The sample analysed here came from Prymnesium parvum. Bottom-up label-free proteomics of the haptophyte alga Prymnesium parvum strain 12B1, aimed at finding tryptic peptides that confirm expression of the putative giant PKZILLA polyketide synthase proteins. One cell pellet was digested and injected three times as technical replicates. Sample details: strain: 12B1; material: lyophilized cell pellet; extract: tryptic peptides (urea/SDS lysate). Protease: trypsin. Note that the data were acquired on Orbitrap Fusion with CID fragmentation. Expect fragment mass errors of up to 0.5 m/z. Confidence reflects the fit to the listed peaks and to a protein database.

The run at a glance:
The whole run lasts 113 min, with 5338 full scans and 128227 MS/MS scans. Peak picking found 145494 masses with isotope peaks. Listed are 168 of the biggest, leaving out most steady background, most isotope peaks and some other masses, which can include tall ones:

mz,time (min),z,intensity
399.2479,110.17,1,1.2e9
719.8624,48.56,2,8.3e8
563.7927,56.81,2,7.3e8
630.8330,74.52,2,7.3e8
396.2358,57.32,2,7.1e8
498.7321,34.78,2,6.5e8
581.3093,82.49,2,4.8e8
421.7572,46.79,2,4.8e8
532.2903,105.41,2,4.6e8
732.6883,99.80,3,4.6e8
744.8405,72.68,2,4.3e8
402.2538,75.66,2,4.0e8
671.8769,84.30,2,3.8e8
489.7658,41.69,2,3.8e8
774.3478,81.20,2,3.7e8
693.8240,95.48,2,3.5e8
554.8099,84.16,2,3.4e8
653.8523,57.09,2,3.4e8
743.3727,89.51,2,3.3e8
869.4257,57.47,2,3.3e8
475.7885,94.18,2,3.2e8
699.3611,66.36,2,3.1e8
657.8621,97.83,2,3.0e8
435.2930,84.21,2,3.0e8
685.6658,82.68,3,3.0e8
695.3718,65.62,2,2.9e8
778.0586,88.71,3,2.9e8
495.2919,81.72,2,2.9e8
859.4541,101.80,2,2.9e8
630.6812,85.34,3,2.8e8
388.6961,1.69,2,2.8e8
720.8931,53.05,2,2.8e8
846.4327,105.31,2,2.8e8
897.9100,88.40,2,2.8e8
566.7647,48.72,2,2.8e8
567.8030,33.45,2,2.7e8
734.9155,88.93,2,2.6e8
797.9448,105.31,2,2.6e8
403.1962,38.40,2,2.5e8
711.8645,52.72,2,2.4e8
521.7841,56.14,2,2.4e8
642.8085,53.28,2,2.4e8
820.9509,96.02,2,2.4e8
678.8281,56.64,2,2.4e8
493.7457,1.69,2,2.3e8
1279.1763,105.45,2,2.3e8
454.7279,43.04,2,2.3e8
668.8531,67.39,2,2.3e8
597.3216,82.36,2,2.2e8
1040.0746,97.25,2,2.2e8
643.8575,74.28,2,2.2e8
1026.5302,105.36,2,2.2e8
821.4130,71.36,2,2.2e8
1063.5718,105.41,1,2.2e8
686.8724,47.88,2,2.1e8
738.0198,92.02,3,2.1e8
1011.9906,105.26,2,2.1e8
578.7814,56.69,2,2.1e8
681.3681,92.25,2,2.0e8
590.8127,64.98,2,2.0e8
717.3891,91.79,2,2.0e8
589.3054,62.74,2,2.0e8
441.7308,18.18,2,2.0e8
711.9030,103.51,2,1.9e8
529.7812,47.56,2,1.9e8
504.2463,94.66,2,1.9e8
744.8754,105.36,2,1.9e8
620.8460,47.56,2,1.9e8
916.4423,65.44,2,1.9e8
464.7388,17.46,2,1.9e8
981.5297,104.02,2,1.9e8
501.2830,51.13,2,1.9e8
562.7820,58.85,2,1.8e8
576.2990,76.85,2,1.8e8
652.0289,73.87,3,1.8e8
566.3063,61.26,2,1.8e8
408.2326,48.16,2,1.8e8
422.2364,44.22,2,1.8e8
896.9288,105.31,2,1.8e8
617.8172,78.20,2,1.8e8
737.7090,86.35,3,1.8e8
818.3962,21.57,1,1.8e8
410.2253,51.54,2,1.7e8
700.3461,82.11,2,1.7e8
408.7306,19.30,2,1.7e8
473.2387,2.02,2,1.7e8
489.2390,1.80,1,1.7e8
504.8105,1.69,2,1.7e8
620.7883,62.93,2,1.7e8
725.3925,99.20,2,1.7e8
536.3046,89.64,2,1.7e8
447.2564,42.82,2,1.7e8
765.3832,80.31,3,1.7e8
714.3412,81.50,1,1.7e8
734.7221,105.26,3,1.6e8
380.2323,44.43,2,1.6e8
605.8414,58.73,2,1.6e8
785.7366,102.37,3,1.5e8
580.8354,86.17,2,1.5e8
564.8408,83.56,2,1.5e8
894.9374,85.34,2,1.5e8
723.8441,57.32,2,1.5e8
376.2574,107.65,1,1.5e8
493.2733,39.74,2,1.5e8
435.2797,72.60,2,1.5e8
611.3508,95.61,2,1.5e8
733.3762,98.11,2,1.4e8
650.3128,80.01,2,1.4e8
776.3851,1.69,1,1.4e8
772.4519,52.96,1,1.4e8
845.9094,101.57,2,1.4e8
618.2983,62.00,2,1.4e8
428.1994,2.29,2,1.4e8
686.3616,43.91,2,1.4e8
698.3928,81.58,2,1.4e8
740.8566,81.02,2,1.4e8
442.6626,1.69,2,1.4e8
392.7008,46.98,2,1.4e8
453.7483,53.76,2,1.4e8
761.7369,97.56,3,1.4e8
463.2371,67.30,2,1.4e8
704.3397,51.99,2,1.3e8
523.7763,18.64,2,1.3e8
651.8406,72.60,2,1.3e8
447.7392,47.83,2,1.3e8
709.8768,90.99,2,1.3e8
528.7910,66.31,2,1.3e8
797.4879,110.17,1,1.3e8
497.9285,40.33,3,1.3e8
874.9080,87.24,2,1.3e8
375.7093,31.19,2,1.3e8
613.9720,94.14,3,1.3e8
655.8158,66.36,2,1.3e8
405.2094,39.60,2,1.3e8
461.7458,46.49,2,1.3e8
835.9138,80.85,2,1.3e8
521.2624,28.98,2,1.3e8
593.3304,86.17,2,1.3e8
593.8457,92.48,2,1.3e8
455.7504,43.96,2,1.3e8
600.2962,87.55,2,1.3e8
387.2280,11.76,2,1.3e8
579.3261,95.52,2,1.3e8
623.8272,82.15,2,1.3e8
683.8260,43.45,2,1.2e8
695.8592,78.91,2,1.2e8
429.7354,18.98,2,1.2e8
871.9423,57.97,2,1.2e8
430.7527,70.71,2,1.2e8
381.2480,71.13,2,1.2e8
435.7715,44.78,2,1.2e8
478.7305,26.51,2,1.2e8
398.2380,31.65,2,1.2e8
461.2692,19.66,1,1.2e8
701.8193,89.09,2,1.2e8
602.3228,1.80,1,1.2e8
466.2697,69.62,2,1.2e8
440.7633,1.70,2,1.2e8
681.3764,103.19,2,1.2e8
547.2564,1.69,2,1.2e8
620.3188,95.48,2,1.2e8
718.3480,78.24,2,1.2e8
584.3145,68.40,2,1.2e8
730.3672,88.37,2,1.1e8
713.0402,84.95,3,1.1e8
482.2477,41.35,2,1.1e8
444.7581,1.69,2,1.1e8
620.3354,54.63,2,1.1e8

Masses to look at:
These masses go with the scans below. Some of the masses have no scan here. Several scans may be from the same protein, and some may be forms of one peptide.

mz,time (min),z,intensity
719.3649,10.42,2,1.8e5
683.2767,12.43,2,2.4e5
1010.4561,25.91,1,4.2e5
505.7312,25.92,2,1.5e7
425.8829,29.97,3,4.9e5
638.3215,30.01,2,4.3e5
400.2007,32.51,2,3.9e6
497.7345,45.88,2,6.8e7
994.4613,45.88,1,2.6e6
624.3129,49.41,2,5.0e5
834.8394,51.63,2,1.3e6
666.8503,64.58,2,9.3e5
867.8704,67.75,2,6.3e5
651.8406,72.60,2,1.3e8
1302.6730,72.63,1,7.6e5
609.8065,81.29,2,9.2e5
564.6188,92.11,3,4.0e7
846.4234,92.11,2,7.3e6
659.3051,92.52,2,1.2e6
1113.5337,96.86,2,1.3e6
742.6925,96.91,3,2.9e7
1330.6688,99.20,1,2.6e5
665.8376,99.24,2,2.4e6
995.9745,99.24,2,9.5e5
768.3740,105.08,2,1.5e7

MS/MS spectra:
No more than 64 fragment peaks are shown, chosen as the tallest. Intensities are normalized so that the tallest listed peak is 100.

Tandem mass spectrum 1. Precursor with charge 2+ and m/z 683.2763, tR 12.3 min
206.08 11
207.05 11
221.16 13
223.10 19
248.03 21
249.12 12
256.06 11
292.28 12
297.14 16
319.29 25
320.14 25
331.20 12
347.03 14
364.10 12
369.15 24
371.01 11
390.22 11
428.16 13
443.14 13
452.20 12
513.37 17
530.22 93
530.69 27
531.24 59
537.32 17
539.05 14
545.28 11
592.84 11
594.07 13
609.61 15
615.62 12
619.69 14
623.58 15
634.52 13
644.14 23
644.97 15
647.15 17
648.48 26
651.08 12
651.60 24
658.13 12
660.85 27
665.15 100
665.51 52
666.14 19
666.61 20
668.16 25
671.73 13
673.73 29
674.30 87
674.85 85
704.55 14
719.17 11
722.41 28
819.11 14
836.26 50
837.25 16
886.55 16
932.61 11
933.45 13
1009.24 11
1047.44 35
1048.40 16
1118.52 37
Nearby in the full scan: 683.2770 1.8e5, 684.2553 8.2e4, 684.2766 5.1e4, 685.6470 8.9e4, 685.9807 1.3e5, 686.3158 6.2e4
Proposed peptide: SC[Carbamidomethyl]ADC[Carbamidomethyl]QNPANTK
ID confidence: near certain, 99%
Fragment matches:
y_5: 530.22
y_6: 644.14
y_8: 932.61
y_9: 1047.44
y_10: 1118.52
b_3: 319.29
b_5: 594.07
b_6: 722.41
b_7: 836.26
b_8: 933.45
b_2 or y_2: 248.03
prec-H2O 2+: 674.30
b_7 isotope: 837.25
y_9 isotope: 1048.40

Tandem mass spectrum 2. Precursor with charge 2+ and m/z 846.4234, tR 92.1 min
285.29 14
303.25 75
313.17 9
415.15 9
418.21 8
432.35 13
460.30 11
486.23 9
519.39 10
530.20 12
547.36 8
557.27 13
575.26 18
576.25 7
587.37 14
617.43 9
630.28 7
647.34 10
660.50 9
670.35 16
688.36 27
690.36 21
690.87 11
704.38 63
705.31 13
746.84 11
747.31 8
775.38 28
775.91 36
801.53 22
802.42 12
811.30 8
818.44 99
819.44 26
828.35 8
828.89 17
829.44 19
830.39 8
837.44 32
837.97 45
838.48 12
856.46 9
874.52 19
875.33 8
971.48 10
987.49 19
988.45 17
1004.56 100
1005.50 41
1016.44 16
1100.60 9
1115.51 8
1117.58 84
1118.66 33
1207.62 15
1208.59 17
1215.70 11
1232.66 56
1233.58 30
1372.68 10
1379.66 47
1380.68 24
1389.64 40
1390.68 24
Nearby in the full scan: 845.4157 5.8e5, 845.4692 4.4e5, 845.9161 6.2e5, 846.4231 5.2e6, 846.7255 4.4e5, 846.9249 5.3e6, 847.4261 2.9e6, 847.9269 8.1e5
Proposed peptide: AAGLFDLWNGQTDKR
ID confidence: near certain, 99%
Fragment matches:
y_2: 303.25
y_3: 418.21
y_4: 519.39
y_5: 647.34
y_6: 704.38
y_7: 818.44
y_8: 1004.56
y_9: 1117.58
y_10: 1232.66
y_11: 1379.66
y_11 2+: 690.36
y_12 2+: 746.84
y_13 2+: 775.38
y_14 2+: 811.30
b_4: 313.17
b_5: 460.30
b_6: 575.26
b_7: 688.36
b_8: 874.52
b_13: 1389.64
y_5-NH3: 630.28
y_8-NH3: 987.49
y_9-NH3: 1100.60
b_6-H2O: 557.27
b_7-H2O: 670.35
b_8-H2O: 856.46
b_9-NH3: 971.48
b_13-NH3: 1372.68
a_5: 432.35
a_6: 547.36
a_4 or y_2-H2O: 285.29
prec-H2O 2+: 837.44
b_6 isotope: 576.25
y_6 isotope: 705.31
y_7 isotope: 819.44
b_8 isotope: 875.33
y_8 isotope: 1005.50
y_9 isotope: 1118.66
y_10 isotope: 1233.58
y_11 isotope: 1380.68
b_13 isotope: 1390.68

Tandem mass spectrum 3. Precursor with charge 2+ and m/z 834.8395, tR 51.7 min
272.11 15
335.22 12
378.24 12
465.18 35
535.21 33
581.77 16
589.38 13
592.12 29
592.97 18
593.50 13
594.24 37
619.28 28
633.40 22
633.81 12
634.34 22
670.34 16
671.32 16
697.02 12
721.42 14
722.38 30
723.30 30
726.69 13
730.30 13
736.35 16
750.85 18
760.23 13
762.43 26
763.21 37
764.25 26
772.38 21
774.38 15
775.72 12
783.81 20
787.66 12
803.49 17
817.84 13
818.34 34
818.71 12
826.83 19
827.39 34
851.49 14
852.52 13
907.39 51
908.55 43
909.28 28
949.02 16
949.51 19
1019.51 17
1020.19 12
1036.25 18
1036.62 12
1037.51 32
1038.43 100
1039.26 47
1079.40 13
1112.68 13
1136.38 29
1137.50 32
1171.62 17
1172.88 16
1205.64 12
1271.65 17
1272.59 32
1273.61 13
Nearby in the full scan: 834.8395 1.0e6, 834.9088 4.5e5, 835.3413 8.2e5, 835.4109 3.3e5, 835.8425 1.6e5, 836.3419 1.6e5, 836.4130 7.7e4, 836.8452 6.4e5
Proposed peptide: FAEDAVEGEEGAEC[Carbamidomethyl]R
ID confidence: very likely, 90%
Fragment matches:
y_2: 335.22
y_4: 535.21
y_5: 592.12
y_6: 721.42
y_8: 907.39
y_9: 1036.25
b_6: 633.40
b_7: 762.43
b_12: 1205.64

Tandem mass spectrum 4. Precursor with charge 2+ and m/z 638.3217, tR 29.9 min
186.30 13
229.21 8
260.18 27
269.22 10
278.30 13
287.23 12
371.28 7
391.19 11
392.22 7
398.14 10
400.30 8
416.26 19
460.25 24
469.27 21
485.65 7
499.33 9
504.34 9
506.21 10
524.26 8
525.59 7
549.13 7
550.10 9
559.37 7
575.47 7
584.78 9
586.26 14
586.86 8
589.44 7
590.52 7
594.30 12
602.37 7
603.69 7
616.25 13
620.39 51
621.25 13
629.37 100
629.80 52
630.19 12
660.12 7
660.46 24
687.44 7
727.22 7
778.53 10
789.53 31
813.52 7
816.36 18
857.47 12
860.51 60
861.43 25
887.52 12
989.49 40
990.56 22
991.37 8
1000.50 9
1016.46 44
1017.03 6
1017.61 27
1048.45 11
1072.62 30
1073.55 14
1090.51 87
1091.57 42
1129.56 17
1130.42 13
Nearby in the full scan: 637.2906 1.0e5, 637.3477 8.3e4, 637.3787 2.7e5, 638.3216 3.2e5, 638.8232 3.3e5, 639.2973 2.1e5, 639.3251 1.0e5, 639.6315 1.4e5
Proposed peptide: GKTEAEAEAELK
ID confidence: near certain, 99%
Fragment matches:
y_2: 260.18
y_4: 460.25
y_5: 589.44
y_6: 660.46
y_7: 789.53
y_8: 860.51
y_9: 989.49
y_10: 1090.51
b_3: 287.23
b_4: 416.26
b_6: 616.25
b_7: 687.44
b_8: 816.36
b_9: 887.52
b_10: 1016.46
b_11: 1129.56
y_3-H2O: 371.28
b_3-H2O: 269.22
b_4-H2O: 398.14
b_5-H2O: 469.27
prec-H2O 2+: 629.37
y_8 isotope: 861.43
y_9 isotope: 990.56
y_10 isotope: 1091.57
b_11 isotope: 1130.42

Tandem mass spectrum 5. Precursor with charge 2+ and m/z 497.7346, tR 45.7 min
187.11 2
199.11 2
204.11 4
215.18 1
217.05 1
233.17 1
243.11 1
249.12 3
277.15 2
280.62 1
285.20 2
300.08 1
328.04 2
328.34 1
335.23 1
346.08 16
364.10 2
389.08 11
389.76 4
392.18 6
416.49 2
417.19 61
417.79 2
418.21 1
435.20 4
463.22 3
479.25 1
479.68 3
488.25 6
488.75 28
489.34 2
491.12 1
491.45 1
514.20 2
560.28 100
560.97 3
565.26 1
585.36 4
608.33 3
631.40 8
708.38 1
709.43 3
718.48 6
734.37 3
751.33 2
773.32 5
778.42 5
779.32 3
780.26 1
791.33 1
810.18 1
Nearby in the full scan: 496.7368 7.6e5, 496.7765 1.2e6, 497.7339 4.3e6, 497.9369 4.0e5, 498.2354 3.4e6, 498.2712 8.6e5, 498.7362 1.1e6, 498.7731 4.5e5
Proposed peptide: ESFAPAGMGK
ID confidence: near certain, 99%
Fragment matches:
y_2: 204.11
y_4: 392.18
y_5: 463.22
y_6: 560.28
y_7: 631.40
y_8: 778.42
y_8 2+: 389.76
b_4: 435.20
b_3-H2O: 346.08
b_4-H2O: 417.19
b_6-H2O: 585.36
b_8-H2O: 773.32
prec-H2O 2+: 488.75
y_8 isotope: 779.32

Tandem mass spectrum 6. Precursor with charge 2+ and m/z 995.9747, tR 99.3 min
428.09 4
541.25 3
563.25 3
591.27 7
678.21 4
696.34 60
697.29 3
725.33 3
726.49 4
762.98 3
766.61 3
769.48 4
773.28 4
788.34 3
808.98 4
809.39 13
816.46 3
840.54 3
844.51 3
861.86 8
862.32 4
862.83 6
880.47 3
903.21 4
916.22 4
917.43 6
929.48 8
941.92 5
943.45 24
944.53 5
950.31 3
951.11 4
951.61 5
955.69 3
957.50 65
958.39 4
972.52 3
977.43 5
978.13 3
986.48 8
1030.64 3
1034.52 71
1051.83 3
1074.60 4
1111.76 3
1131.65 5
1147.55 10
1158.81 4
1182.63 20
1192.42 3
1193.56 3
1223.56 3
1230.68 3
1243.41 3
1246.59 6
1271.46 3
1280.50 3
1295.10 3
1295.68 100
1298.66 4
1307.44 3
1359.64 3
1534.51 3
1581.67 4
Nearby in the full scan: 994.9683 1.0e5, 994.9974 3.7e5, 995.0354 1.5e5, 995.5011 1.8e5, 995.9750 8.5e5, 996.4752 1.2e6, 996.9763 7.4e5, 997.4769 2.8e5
Proposed peptide: MGVASNHFIPGALPGC[Carbamidomethyl]IYS
ID confidence: near certain, 99%
Fragment matches:
y_6: 696.34
y_7: 809.39
y_8: 880.47
y_10: 1034.52
y_11: 1147.55
b_8: 844.51
b_9: 957.50
b_12: 1182.63
b_13: 1295.68
b_18 2+: 943.45
y_6-H2O: 678.21
a_8: 816.46
a_9: 929.48
b_9 isotope: 958.39

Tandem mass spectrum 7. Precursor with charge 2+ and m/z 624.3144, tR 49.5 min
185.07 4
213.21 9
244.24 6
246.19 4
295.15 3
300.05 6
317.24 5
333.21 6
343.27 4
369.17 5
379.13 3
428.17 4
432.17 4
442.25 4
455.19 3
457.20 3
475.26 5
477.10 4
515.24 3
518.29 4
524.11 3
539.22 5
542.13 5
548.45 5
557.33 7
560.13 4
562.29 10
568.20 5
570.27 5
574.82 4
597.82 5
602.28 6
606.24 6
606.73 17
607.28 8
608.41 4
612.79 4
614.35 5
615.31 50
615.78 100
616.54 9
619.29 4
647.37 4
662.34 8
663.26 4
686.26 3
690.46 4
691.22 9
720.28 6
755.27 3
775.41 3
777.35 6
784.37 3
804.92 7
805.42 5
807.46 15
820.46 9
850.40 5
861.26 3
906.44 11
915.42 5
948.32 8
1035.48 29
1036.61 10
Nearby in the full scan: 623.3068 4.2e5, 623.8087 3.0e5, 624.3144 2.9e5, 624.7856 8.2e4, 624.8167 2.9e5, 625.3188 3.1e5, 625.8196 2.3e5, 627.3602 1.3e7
Proposed peptide: VLSGAEGAMVGEK
ID confidence: near certain, 99%
Fragment matches:
y_3: 333.21
y_4: 432.17
y_7: 691.22
y_8: 820.46
y_11: 1035.48
y_11 2+: 518.29
y_12 2+: 574.82
b_2: 213.21
b_5: 428.17
b_6: 557.33
b_7: 614.35
b_10: 915.42
b_6-H2O: 539.22
prec-H2O 2+: 615.31
y_11 isotope: 1036.61

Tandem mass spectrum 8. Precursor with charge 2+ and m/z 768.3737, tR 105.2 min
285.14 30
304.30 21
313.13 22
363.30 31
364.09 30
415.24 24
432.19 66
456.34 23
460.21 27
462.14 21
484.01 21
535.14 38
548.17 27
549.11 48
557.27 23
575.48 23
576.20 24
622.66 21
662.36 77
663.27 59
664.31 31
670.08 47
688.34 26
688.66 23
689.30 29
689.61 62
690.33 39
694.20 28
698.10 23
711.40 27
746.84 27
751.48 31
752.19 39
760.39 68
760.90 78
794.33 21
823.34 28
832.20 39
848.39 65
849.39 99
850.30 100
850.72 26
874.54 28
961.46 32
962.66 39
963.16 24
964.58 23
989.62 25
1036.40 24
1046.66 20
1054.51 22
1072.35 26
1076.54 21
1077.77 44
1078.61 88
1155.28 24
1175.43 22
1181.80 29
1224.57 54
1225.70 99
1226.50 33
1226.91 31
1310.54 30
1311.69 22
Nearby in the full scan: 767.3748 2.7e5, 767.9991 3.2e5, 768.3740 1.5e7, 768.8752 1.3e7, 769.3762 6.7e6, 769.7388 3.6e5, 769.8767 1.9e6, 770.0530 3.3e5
Against scan 2, this peptide measures about 156.10 Da lighter. The peaks in common include that scan's b_4, b_5, b_6, b_7 and b_8. Moved by the same mass: that scan's y_4 to 363.30 (y_3 here), y_6 to 548.17 (y_5 here), y_7 to 662.36 (y_6 here), y_8 to 848.39 (y_7 here), y_9 to 961.46 (y_8 here).
Proposed peptide: AAGLFDLWNGQTDK
ID confidence: near certain, 99%
Fragment matches:
y_3: 363.30
y_5: 548.17
y_6: 662.36
y_7: 848.39
y_8: 961.46
y_9: 1076.54
b_4: 313.13
b_5: 460.21
b_6: 575.48
b_7: 688.34
b_8: 874.54
b_6-H2O: 557.27

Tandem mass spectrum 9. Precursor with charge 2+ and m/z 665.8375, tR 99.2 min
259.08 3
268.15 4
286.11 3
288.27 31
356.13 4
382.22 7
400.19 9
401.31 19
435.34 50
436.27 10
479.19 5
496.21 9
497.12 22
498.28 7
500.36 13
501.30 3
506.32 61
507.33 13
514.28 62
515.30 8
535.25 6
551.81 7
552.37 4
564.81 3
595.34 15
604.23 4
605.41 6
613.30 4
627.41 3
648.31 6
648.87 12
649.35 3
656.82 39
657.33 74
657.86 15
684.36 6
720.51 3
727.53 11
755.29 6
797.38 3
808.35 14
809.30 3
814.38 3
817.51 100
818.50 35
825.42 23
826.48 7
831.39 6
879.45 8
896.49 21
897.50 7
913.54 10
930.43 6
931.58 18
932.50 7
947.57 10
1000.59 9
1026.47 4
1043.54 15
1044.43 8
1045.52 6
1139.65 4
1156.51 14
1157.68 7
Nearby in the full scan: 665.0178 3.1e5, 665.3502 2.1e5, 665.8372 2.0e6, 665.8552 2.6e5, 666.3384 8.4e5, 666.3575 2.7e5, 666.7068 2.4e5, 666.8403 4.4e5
Proposed peptide: [Formyl]-ISGNNPDVAFLR
ID confidence: very likely, 85%
Fragment matches:
y_2: 288.27
y_3: 435.34
y_4: 506.32
y_5: 605.41
y_6: 720.51
y_7: 817.51
y_8: 931.58
y_10 2+: 551.81
y_11 2+: 595.34
b_3: 286.11
b_4: 400.19
b_5: 514.28
b_8: 825.42
b_9: 896.49
b_10: 1043.54
b_11: 1156.51
y_8-H2O: 913.54
b_3-H2O: 268.15
b_4-H2O: 382.22
b_5-H2O: 496.21
b_5-NH3: 497.12
b_8-NH3: 808.35
b_9-NH3: 879.45
b_10-NH3: 1026.47
b_11-NH3: 1139.65
a_8: 797.38
prec-H2O 2+: 656.82
y_3 isotope: 436.27
b_5-NH3 isotope: 498.28
y_4 isotope: 507.33
b_5 isotope: 515.30
b_8-NH3 isotope: 809.30
y_7 isotope: 818.50
b_8 isotope: 826.48
b_9 isotope: 897.50
y_8 isotope: 932.50
b_10 isotope: 1044.43
b_11 isotope: 1157.68

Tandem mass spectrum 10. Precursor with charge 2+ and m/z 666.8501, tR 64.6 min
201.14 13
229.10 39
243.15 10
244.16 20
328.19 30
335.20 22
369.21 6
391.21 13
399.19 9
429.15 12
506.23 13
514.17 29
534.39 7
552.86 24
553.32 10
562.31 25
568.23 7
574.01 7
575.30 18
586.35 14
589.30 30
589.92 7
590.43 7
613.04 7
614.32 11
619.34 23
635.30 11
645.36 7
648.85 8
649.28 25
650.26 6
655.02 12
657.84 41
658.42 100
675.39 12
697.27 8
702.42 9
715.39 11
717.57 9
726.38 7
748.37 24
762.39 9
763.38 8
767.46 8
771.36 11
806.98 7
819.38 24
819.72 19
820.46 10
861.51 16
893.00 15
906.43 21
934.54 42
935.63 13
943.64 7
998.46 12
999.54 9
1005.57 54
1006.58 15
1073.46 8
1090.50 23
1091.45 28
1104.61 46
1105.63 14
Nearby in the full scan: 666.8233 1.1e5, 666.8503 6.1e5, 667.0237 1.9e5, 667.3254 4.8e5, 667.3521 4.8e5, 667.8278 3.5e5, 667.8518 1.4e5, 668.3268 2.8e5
Proposed peptide: VEVADGSINLSTK
ID confidence: near certain, 99%
Fragment matches:
y_3: 335.20
y_5: 562.31
y_6: 675.39
y_7: 762.39
y_8: 819.38
y_9: 934.54
y_10: 1005.57
y_11: 1104.61
y_11 2+: 552.86
b_2: 229.10
b_3: 328.19
b_4: 399.19
b_5: 514.17
b_8: 771.36
b_10: 998.46
b_6-H2O: 553.32
a_2: 201.14
prec-H2O 2+: 657.84
y_9 isotope: 935.63
b_10 isotope: 999.54
y_10 isotope: 1006.58
y_11 isotope: 1105.63

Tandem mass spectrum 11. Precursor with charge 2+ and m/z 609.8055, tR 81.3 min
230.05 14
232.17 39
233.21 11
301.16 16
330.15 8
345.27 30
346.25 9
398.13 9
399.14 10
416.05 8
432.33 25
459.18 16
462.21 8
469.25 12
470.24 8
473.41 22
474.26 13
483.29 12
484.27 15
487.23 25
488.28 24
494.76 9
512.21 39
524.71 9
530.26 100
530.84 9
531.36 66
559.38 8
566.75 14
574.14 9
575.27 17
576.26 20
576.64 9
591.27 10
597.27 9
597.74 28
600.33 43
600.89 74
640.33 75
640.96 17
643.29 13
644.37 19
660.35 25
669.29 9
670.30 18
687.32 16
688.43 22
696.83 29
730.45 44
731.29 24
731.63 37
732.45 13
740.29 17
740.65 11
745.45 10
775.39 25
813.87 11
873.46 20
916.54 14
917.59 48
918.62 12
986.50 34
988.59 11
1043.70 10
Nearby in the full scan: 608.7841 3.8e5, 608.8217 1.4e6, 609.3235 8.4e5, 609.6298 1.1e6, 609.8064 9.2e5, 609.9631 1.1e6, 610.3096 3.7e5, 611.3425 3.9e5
Proposed peptide: LGSWDEVGSLR
ID confidence: likely, 75%
Fragment matches:
y_4: 432.33
y_5: 531.36
y_6: 660.35
y_7: 775.39
b_5: 559.38
b_6: 688.43
b_6-H2O: 670.30
prec-H2O 2+: 600.89

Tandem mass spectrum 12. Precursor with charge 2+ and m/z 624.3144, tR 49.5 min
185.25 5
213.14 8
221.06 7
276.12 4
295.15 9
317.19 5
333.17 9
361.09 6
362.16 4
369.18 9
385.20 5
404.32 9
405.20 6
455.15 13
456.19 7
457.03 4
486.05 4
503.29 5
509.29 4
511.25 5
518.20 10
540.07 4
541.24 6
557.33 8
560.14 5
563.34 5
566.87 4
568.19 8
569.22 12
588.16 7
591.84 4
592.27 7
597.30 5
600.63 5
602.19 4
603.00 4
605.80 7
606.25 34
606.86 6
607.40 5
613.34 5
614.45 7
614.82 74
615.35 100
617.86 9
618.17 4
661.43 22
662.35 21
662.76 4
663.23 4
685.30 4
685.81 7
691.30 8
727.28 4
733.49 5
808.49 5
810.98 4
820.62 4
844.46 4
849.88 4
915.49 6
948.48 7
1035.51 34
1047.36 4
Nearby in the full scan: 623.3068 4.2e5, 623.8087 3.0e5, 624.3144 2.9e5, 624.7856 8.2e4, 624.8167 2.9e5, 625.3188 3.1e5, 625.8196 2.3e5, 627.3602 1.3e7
Same precursor as scan 7 and at about the same time. Recurring here: scan 7's b_2, b_6, b_7, b_10, y_3, y_7, y_11 and y_11 2+.
Proposed peptide: VLSGAEGAMVGEK
ID confidence: near certain, 99%
Fragment matches:
y_2: 276.12
y_3: 333.17
y_5: 563.34
y_7: 691.30
y_10: 948.48
y_11: 1035.51
y_11 2+: 518.20
b_2: 213.14
b_6: 557.33
b_7: 614.45
b_8: 685.30
b_10: 915.49
a_2: 185.25
prec-H2O 2+: 615.35

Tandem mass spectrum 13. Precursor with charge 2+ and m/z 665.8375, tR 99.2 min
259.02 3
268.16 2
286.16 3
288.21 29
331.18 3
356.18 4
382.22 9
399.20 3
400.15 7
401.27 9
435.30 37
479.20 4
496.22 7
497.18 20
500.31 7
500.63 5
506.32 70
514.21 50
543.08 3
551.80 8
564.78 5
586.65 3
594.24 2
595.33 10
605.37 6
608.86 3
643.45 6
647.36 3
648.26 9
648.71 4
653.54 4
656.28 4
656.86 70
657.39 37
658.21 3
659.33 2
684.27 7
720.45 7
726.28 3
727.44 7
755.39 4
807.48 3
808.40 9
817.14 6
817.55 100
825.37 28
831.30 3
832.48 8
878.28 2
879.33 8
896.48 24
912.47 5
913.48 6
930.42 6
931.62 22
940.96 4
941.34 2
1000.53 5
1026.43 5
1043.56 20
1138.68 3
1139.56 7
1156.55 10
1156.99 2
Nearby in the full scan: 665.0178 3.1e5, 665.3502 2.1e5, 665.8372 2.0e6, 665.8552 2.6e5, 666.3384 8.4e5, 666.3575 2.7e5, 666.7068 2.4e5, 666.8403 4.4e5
The same precursor as scan 9 and at about the same time. The peaks in common include scan 9's y_3, y_4, y_5, y_6, y_7, y_8, y_10 2+ and y_11 2+.
Proposed peptide: [Formyl]-ISGNNPDVAFLR
ID confidence: likely, 80%
Fragment matches:
y_2: 288.21
y_3: 435.30
y_4: 506.32
y_5: 605.37
y_6: 720.45
y_7: 817.55
y_8: 931.62
y_10 2+: 551.80
y_11 2+: 595.33
b_3: 286.16
b_4: 400.15
b_5: 514.21
b_7: 726.28
b_8: 825.37
b_9: 896.48
b_10: 1043.56
b_11: 1156.55
y_8-H2O: 913.48
b_3-H2O: 268.16
b_4-H2O: 382.22
b_5-H2O: 496.22
b_5-NH3: 497.18
b_6-NH3: 594.24
b_8-NH3: 808.40
b_9-NH3: 879.33
b_10-NH3: 1026.43
b_11-NH3: 1139.56
prec-H2O 2+: 656.86

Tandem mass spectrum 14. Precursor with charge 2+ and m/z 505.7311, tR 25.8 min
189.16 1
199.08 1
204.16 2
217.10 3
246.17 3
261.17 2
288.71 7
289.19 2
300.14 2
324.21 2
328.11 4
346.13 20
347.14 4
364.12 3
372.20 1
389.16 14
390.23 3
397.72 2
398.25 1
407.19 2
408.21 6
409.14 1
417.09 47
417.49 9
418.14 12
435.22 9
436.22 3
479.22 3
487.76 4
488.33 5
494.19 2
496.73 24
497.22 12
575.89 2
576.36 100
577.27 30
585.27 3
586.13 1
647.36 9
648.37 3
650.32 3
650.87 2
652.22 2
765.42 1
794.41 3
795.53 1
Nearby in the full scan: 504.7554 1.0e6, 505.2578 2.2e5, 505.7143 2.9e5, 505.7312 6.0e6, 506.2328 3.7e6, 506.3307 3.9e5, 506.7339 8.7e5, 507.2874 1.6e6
Against scan 5, the neutral mass is about 15.99 Da heavier. The peaks in common include that scan's b_4 and y_2. Moved by the same mass: scan 5's y_4 to 408.21, y_5 to 479.22, y_6 to 576.36, y_7 to 647.36, y_8 to 794.41.
Proposed peptide: ESFAPAGM[Oxidation]GK
ID confidence: near certain, 99%
Fragment matches:
y_2: 204.16
y_4: 408.21
y_5: 479.22
y_6: 576.36
y_6 2+: 288.71
y_7: 647.36
y_8: 794.41
y_8 2+: 397.72
b_2: 217.10
b_3: 364.12
b_4: 435.22
b_3-H2O: 346.13
b_4-H2O: 417.09
b_6-H2O: 585.27
prec-H2O 2+: 496.73
y_4 isotope: 409.14
b_4 isotope: 436.22
y_6 isotope: 577.27
b_6-H2O isotope: 586.13
y_7 isotope: 648.37
y_8 isotope: 795.53

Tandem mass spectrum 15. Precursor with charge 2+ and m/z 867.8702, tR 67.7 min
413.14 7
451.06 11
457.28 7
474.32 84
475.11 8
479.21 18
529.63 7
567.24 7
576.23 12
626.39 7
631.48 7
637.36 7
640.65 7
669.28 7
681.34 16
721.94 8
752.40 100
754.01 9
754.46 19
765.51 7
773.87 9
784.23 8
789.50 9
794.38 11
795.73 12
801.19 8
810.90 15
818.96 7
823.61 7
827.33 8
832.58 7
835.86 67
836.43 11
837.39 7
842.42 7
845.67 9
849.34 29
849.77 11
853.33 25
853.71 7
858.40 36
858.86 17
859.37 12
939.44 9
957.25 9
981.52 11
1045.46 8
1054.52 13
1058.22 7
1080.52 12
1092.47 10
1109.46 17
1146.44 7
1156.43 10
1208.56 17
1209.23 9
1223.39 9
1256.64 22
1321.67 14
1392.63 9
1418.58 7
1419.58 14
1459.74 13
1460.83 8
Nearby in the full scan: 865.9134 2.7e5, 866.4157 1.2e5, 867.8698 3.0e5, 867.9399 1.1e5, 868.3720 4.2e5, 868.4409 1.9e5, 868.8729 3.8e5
Proposed peptide: FPAYFQQGDM[Oxidation]ESNGK
ID confidence: near certain, 99%
Fragment matches:
y_6: 681.34
y_8: 853.33
y_9: 981.52
y_10: 1109.46
y_11: 1256.64
y_12: 1419.58
y_14 2+: 794.38
b_4: 479.21
b_5: 626.39
b_6: 754.46
b_8: 939.44
b_9: 1054.52
y_10-NH3: 1092.47
prec-H2O 2+: 858.40

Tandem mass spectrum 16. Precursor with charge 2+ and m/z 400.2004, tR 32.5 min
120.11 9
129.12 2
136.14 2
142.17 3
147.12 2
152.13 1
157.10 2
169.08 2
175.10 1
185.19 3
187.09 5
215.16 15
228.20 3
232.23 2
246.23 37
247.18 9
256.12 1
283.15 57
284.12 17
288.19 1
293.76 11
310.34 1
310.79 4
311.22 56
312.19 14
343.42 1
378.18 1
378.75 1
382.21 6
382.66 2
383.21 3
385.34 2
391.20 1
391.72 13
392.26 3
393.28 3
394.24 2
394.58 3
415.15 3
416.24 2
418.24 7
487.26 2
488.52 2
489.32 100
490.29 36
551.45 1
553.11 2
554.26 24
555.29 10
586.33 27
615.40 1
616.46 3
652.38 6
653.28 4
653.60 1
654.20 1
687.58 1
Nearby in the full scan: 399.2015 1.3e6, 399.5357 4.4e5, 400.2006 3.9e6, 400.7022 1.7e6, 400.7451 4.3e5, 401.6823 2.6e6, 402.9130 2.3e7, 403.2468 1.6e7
Proposed peptide: FYAGDVK
ID confidence: near certain, 98%
Fragment matches:
y_2: 246.23
y_4: 418.24
y_5: 489.32
y_6: 652.38
b_2: 311.22
b_3: 382.21
b_5: 554.26
y_1-H2O: 129.12
y_2-H2O: 228.20
a_2: 283.15
imm(Y): 136.14
y_5 isotope: 490.29
b_5 isotope: 555.29

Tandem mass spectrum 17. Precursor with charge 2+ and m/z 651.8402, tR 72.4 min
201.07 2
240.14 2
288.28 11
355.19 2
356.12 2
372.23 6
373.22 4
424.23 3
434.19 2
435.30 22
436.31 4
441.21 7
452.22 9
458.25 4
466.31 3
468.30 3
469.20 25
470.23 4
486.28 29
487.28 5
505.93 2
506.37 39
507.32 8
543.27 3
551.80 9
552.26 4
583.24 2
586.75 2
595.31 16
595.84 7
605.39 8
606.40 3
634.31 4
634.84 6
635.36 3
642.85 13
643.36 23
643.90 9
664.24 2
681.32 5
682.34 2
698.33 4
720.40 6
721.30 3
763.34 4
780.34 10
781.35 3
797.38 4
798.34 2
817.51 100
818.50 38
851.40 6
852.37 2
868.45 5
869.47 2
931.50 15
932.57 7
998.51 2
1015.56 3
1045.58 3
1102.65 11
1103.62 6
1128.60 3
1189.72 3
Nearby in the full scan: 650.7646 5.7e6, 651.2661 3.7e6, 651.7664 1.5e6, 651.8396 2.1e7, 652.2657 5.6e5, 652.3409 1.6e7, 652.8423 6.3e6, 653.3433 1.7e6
Against scan 9, the neutral mass is about 27.99 Da lighter. Recurring here: that scan's y_3, y_4, y_5, y_6, y_7, y_8, y_10 2+ and y_11 2+. Moved by the same mass: scan 9's b_4 to 372.23, b_5 to 486.28, b_8 to 797.38, b_9 to 868.45, b_10 to 1015.56.
Proposed peptide: ISGNNPDVAFLR
ID confidence: near certain, 99%
Fragment matches:
y_2: 288.28
y_3: 435.30
y_4: 506.37
y_5: 605.39
y_6: 720.40
y_7: 817.51
y_8: 931.50
y_8 2+: 466.31
y_9: 1045.58
y_10: 1102.65
y_10 2+: 551.80
y_11: 1189.72
y_11 2+: 595.31
b_4: 372.23
b_5: 486.28
b_6: 583.24
b_7: 698.33
b_8: 797.38
b_9: 868.45
b_10: 1015.56
b_11: 1128.60
b_3-H2O: 240.14
b_4-NH3: 355.19
b_5-H2O: 468.30
b_5-NH3: 469.20
b_7-NH3: 681.32
b_8-NH3: 780.34
b_9-NH3: 851.40
b_10-NH3: 998.51
a_5: 458.25
prec-H2O 2+: 642.85
y_3 isotope: 436.31
b_5-NH3 isotope: 470.23
b_5 isotope: 487.28
y_4 isotope: 507.32
y_5 isotope: 606.40
b_7-NH3 isotope: 682.34
y_6 isotope: 721.30
b_8-NH3 isotope: 781.35
b_8 isotope: 798.34
y_7 isotope: 818.50
b_9-NH3 isotope: 852.37
b_9 isotope: 869.47
y_8 isotope: 932.57
y_10 isotope: 1103.62

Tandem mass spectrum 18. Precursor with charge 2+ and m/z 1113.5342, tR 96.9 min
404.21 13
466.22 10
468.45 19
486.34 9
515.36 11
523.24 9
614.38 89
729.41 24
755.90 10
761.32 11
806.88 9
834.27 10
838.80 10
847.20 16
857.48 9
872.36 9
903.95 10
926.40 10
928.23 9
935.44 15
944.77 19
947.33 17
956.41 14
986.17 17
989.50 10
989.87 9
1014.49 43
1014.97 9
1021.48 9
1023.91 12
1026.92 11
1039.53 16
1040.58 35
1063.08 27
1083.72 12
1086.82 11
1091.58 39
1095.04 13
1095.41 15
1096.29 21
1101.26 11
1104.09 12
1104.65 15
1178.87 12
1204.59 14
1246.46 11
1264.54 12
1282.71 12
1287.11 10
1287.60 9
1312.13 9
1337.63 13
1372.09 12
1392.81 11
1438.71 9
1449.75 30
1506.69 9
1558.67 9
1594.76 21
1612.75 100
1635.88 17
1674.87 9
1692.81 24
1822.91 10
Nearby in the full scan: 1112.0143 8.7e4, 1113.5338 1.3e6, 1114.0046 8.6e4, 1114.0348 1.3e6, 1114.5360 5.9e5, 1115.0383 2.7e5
Proposed peptide: TPGDYGWGTSFLSKDPIAADK
ID confidence: near certain, 99%
Fragment matches:
y_4: 404.21
y_6: 614.38
y_7: 729.41
y_8: 857.48
y_11: 1204.59
y_13: 1392.81
y_14: 1449.75
y_15: 1635.88
y_16 2+: 847.20
y_18 2+: 986.17
y_19 2+: 1014.49
y_20 2+: 1063.08
b_8: 834.27
b_9: 935.44
b_12: 1282.71
b_15: 1612.75
b_15 2+: 806.88
b_17: 1822.91
y_16-H2O: 1674.87
b_12-H2O: 1264.54
b_15-H2O: 1594.76
b_20 2+ or y_10-NH3: 1040.58
y_16 or b_16-NH3: 1692.81
prec-H2O 2+: 1104.65

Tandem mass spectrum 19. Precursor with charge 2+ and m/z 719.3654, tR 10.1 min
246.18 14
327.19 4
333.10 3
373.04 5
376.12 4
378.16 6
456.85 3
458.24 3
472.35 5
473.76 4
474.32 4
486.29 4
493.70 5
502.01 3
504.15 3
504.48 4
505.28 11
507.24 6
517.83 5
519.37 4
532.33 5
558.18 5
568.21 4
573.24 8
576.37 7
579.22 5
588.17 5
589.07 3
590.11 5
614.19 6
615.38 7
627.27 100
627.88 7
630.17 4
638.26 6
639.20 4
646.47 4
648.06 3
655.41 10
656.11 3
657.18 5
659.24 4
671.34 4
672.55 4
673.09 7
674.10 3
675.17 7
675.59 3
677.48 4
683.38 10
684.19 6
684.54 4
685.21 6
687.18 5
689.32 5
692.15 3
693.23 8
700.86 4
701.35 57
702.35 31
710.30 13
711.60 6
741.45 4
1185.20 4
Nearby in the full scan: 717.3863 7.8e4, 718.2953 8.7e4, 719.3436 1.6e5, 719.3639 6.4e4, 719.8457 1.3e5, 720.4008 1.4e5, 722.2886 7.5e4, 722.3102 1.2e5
Proposed peptide: no reliable match

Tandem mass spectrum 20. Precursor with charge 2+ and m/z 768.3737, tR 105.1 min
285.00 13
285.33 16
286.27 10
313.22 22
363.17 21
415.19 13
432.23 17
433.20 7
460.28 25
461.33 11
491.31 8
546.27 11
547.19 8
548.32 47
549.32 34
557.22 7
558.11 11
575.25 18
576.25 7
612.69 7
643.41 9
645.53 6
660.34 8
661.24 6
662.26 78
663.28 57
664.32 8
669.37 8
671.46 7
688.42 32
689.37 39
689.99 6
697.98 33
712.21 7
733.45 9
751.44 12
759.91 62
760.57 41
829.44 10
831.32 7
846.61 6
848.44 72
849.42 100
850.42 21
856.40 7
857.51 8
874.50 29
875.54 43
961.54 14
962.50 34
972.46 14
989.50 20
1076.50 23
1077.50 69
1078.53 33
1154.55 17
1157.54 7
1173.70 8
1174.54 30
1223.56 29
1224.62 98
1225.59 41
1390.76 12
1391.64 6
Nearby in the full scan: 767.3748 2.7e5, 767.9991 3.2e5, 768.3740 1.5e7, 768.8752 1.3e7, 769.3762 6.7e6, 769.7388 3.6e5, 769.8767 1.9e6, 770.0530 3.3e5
Same precursor as scan 8 and at about the same time. Recurring here: that scan's b_7, b_8, y_3, y_5, y_6, y_7, y_8 and y_9.
Proposed peptide: AAGLFDLWNGQTDK
ID confidence: near certain, 99%
Fragment matches:
y_3: 363.17
y_4: 491.31
y_5: 548.32
y_6: 662.26
y_7: 848.44
y_8: 961.54
y_9: 1076.50
y_10: 1223.56
b_4: 313.22
b_5: 460.28
b_6: 575.25
b_7: 688.42
b_8: 874.50
b_11: 1173.70
y_7-NH3: 831.32
b_6-H2O: 557.22
b_7-NH3: 671.46
b_8-H2O: 856.40
a_5: 432.23
b_6 isotope: 576.25

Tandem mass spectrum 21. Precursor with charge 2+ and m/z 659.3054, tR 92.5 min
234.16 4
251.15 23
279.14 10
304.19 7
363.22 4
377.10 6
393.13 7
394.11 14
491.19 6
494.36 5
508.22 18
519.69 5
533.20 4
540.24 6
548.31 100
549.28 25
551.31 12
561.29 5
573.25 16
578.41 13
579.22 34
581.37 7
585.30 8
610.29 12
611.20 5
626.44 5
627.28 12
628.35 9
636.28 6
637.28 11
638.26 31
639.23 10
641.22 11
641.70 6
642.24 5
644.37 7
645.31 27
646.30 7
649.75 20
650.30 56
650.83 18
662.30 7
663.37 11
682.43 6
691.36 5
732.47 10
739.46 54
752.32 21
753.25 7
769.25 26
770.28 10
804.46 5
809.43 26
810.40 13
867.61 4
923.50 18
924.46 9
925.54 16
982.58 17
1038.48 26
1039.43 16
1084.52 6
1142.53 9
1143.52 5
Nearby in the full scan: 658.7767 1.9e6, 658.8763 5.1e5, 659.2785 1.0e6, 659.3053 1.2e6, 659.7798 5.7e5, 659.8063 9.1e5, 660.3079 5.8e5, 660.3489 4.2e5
Proposed peptide: GDYGWGTSFLSK
ID confidence: near certain, 99%
Fragment matches:
y_2: 234.16
y_4: 494.36
y_5: 581.37
y_6: 682.43
y_7: 739.46
y_8: 925.54
y_9: 982.58
y_10 2+: 573.25
b_4: 393.13
b_5: 579.22
b_6: 636.28
b_10: 1084.52
b_5-H2O: 561.29
a_5: 551.31
prec-H2O 2+: 650.30

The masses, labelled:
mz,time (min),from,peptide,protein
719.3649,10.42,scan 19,unknown,-
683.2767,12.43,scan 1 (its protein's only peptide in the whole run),SC[Carbamidomethyl]ADC[Carbamidomethyl]QNPANTK,EGF-like domain-containing protein (A0AB34J7F2) (rests on one peptide)
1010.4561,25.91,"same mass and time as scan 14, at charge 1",ESFAPAGM[Oxidation]GK,Light harvesting protein (A0AB34IR02)
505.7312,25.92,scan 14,ESFAPAGM[Oxidation]GK,Light harvesting protein (A0AB34IR02)
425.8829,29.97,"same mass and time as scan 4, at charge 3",GKTEAEAEAELK,Glucose-6-phosphate isomerase (A0AB34JAH5)
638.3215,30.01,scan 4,GKTEAEAEAELK,Glucose-6-phosphate isomerase (A0AB34JAH5)
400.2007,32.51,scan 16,FYAGDVK,Alpha-galactosidase (A0AB34JQ36)
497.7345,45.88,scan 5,ESFAPAGMGK,Light harvesting protein (A0AB34IR02)
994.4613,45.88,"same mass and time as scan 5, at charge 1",ESFAPAGMGK,Light harvesting protein (A0AB34IR02)
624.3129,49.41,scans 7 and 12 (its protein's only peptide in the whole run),VLSGAEGAMVGEK,Uncharacterized protein (A0AB34JNL2) (rests on one peptide)
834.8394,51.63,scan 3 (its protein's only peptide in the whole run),FAEDAVEGEEGAEC[Carbamidomethyl]R,Acylphosphatase (A0AB34IJL9) (rests on one peptide)
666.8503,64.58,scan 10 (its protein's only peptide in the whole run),VEVADGSINLSTK,S1 motif domain-containing protein (A0AB34K7I3) (rests on one peptide)
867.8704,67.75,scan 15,FPAYFQQGDM[Oxidation]ESNGK,Glucose-6-phosphate isomerase (A0AB34JAH5)
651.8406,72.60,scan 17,ISGNNPDVAFLR,Light harvesting protein (A0AB34IR02)
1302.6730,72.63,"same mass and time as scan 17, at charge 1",ISGNNPDVAFLR,Light harvesting protein (A0AB34IR02)
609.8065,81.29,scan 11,LGSWDEVGSLR (uncertain),"Malate synthase (A0AB34IJ20), if the peptide is right"
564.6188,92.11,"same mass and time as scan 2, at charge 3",AAGLFDLWNGQTDKR,Light harvesting protein (A0AB34IR02)
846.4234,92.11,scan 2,AAGLFDLWNGQTDKR,Light harvesting protein (A0AB34IR02)
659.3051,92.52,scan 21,GDYGWGTSFLSK,Light harvesting protein (A0AB34IR02)
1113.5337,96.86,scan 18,TPGDYGWGTSFLSKDPIAADK,Light harvesting protein (A0AB34IR02)
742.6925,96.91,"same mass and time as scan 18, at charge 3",TPGDYGWGTSFLSKDPIAADK,Light harvesting protein (A0AB34IR02)
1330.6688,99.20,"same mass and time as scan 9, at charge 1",[Formyl]-ISGNNPDVAFLR,Light harvesting protein (A0AB34IR02)
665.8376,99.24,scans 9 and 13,[Formyl]-ISGNNPDVAFLR,Light harvesting protein (A0AB34IR02)
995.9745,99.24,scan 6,MGVASNHFIPGALPGC[Carbamidomethyl]IYS,Light harvesting protein (A0AB34IR02)
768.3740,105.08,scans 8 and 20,AAGLFDLWNGQTDK,Light harvesting protein (A0AB34IR02)

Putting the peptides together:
- Scans 2, 5, 6, 8, 9, 14, 17, 18, 20 and 21: 7 peptides of Light harvesting protein (AB1Y20_008348, A0AB34IR02). These scans cover residues 40-49, 93-104, 170-205 and 222-240 of its 240 residues. Scan 13 may belong here too.
- Scans 4 and 15: 2 peptides of Glucose-6-phosphate isomerase (AB1Y20_002933, A0AB34JAH5). These scans cover residues 360-374 and 449-460 of its 578 residues.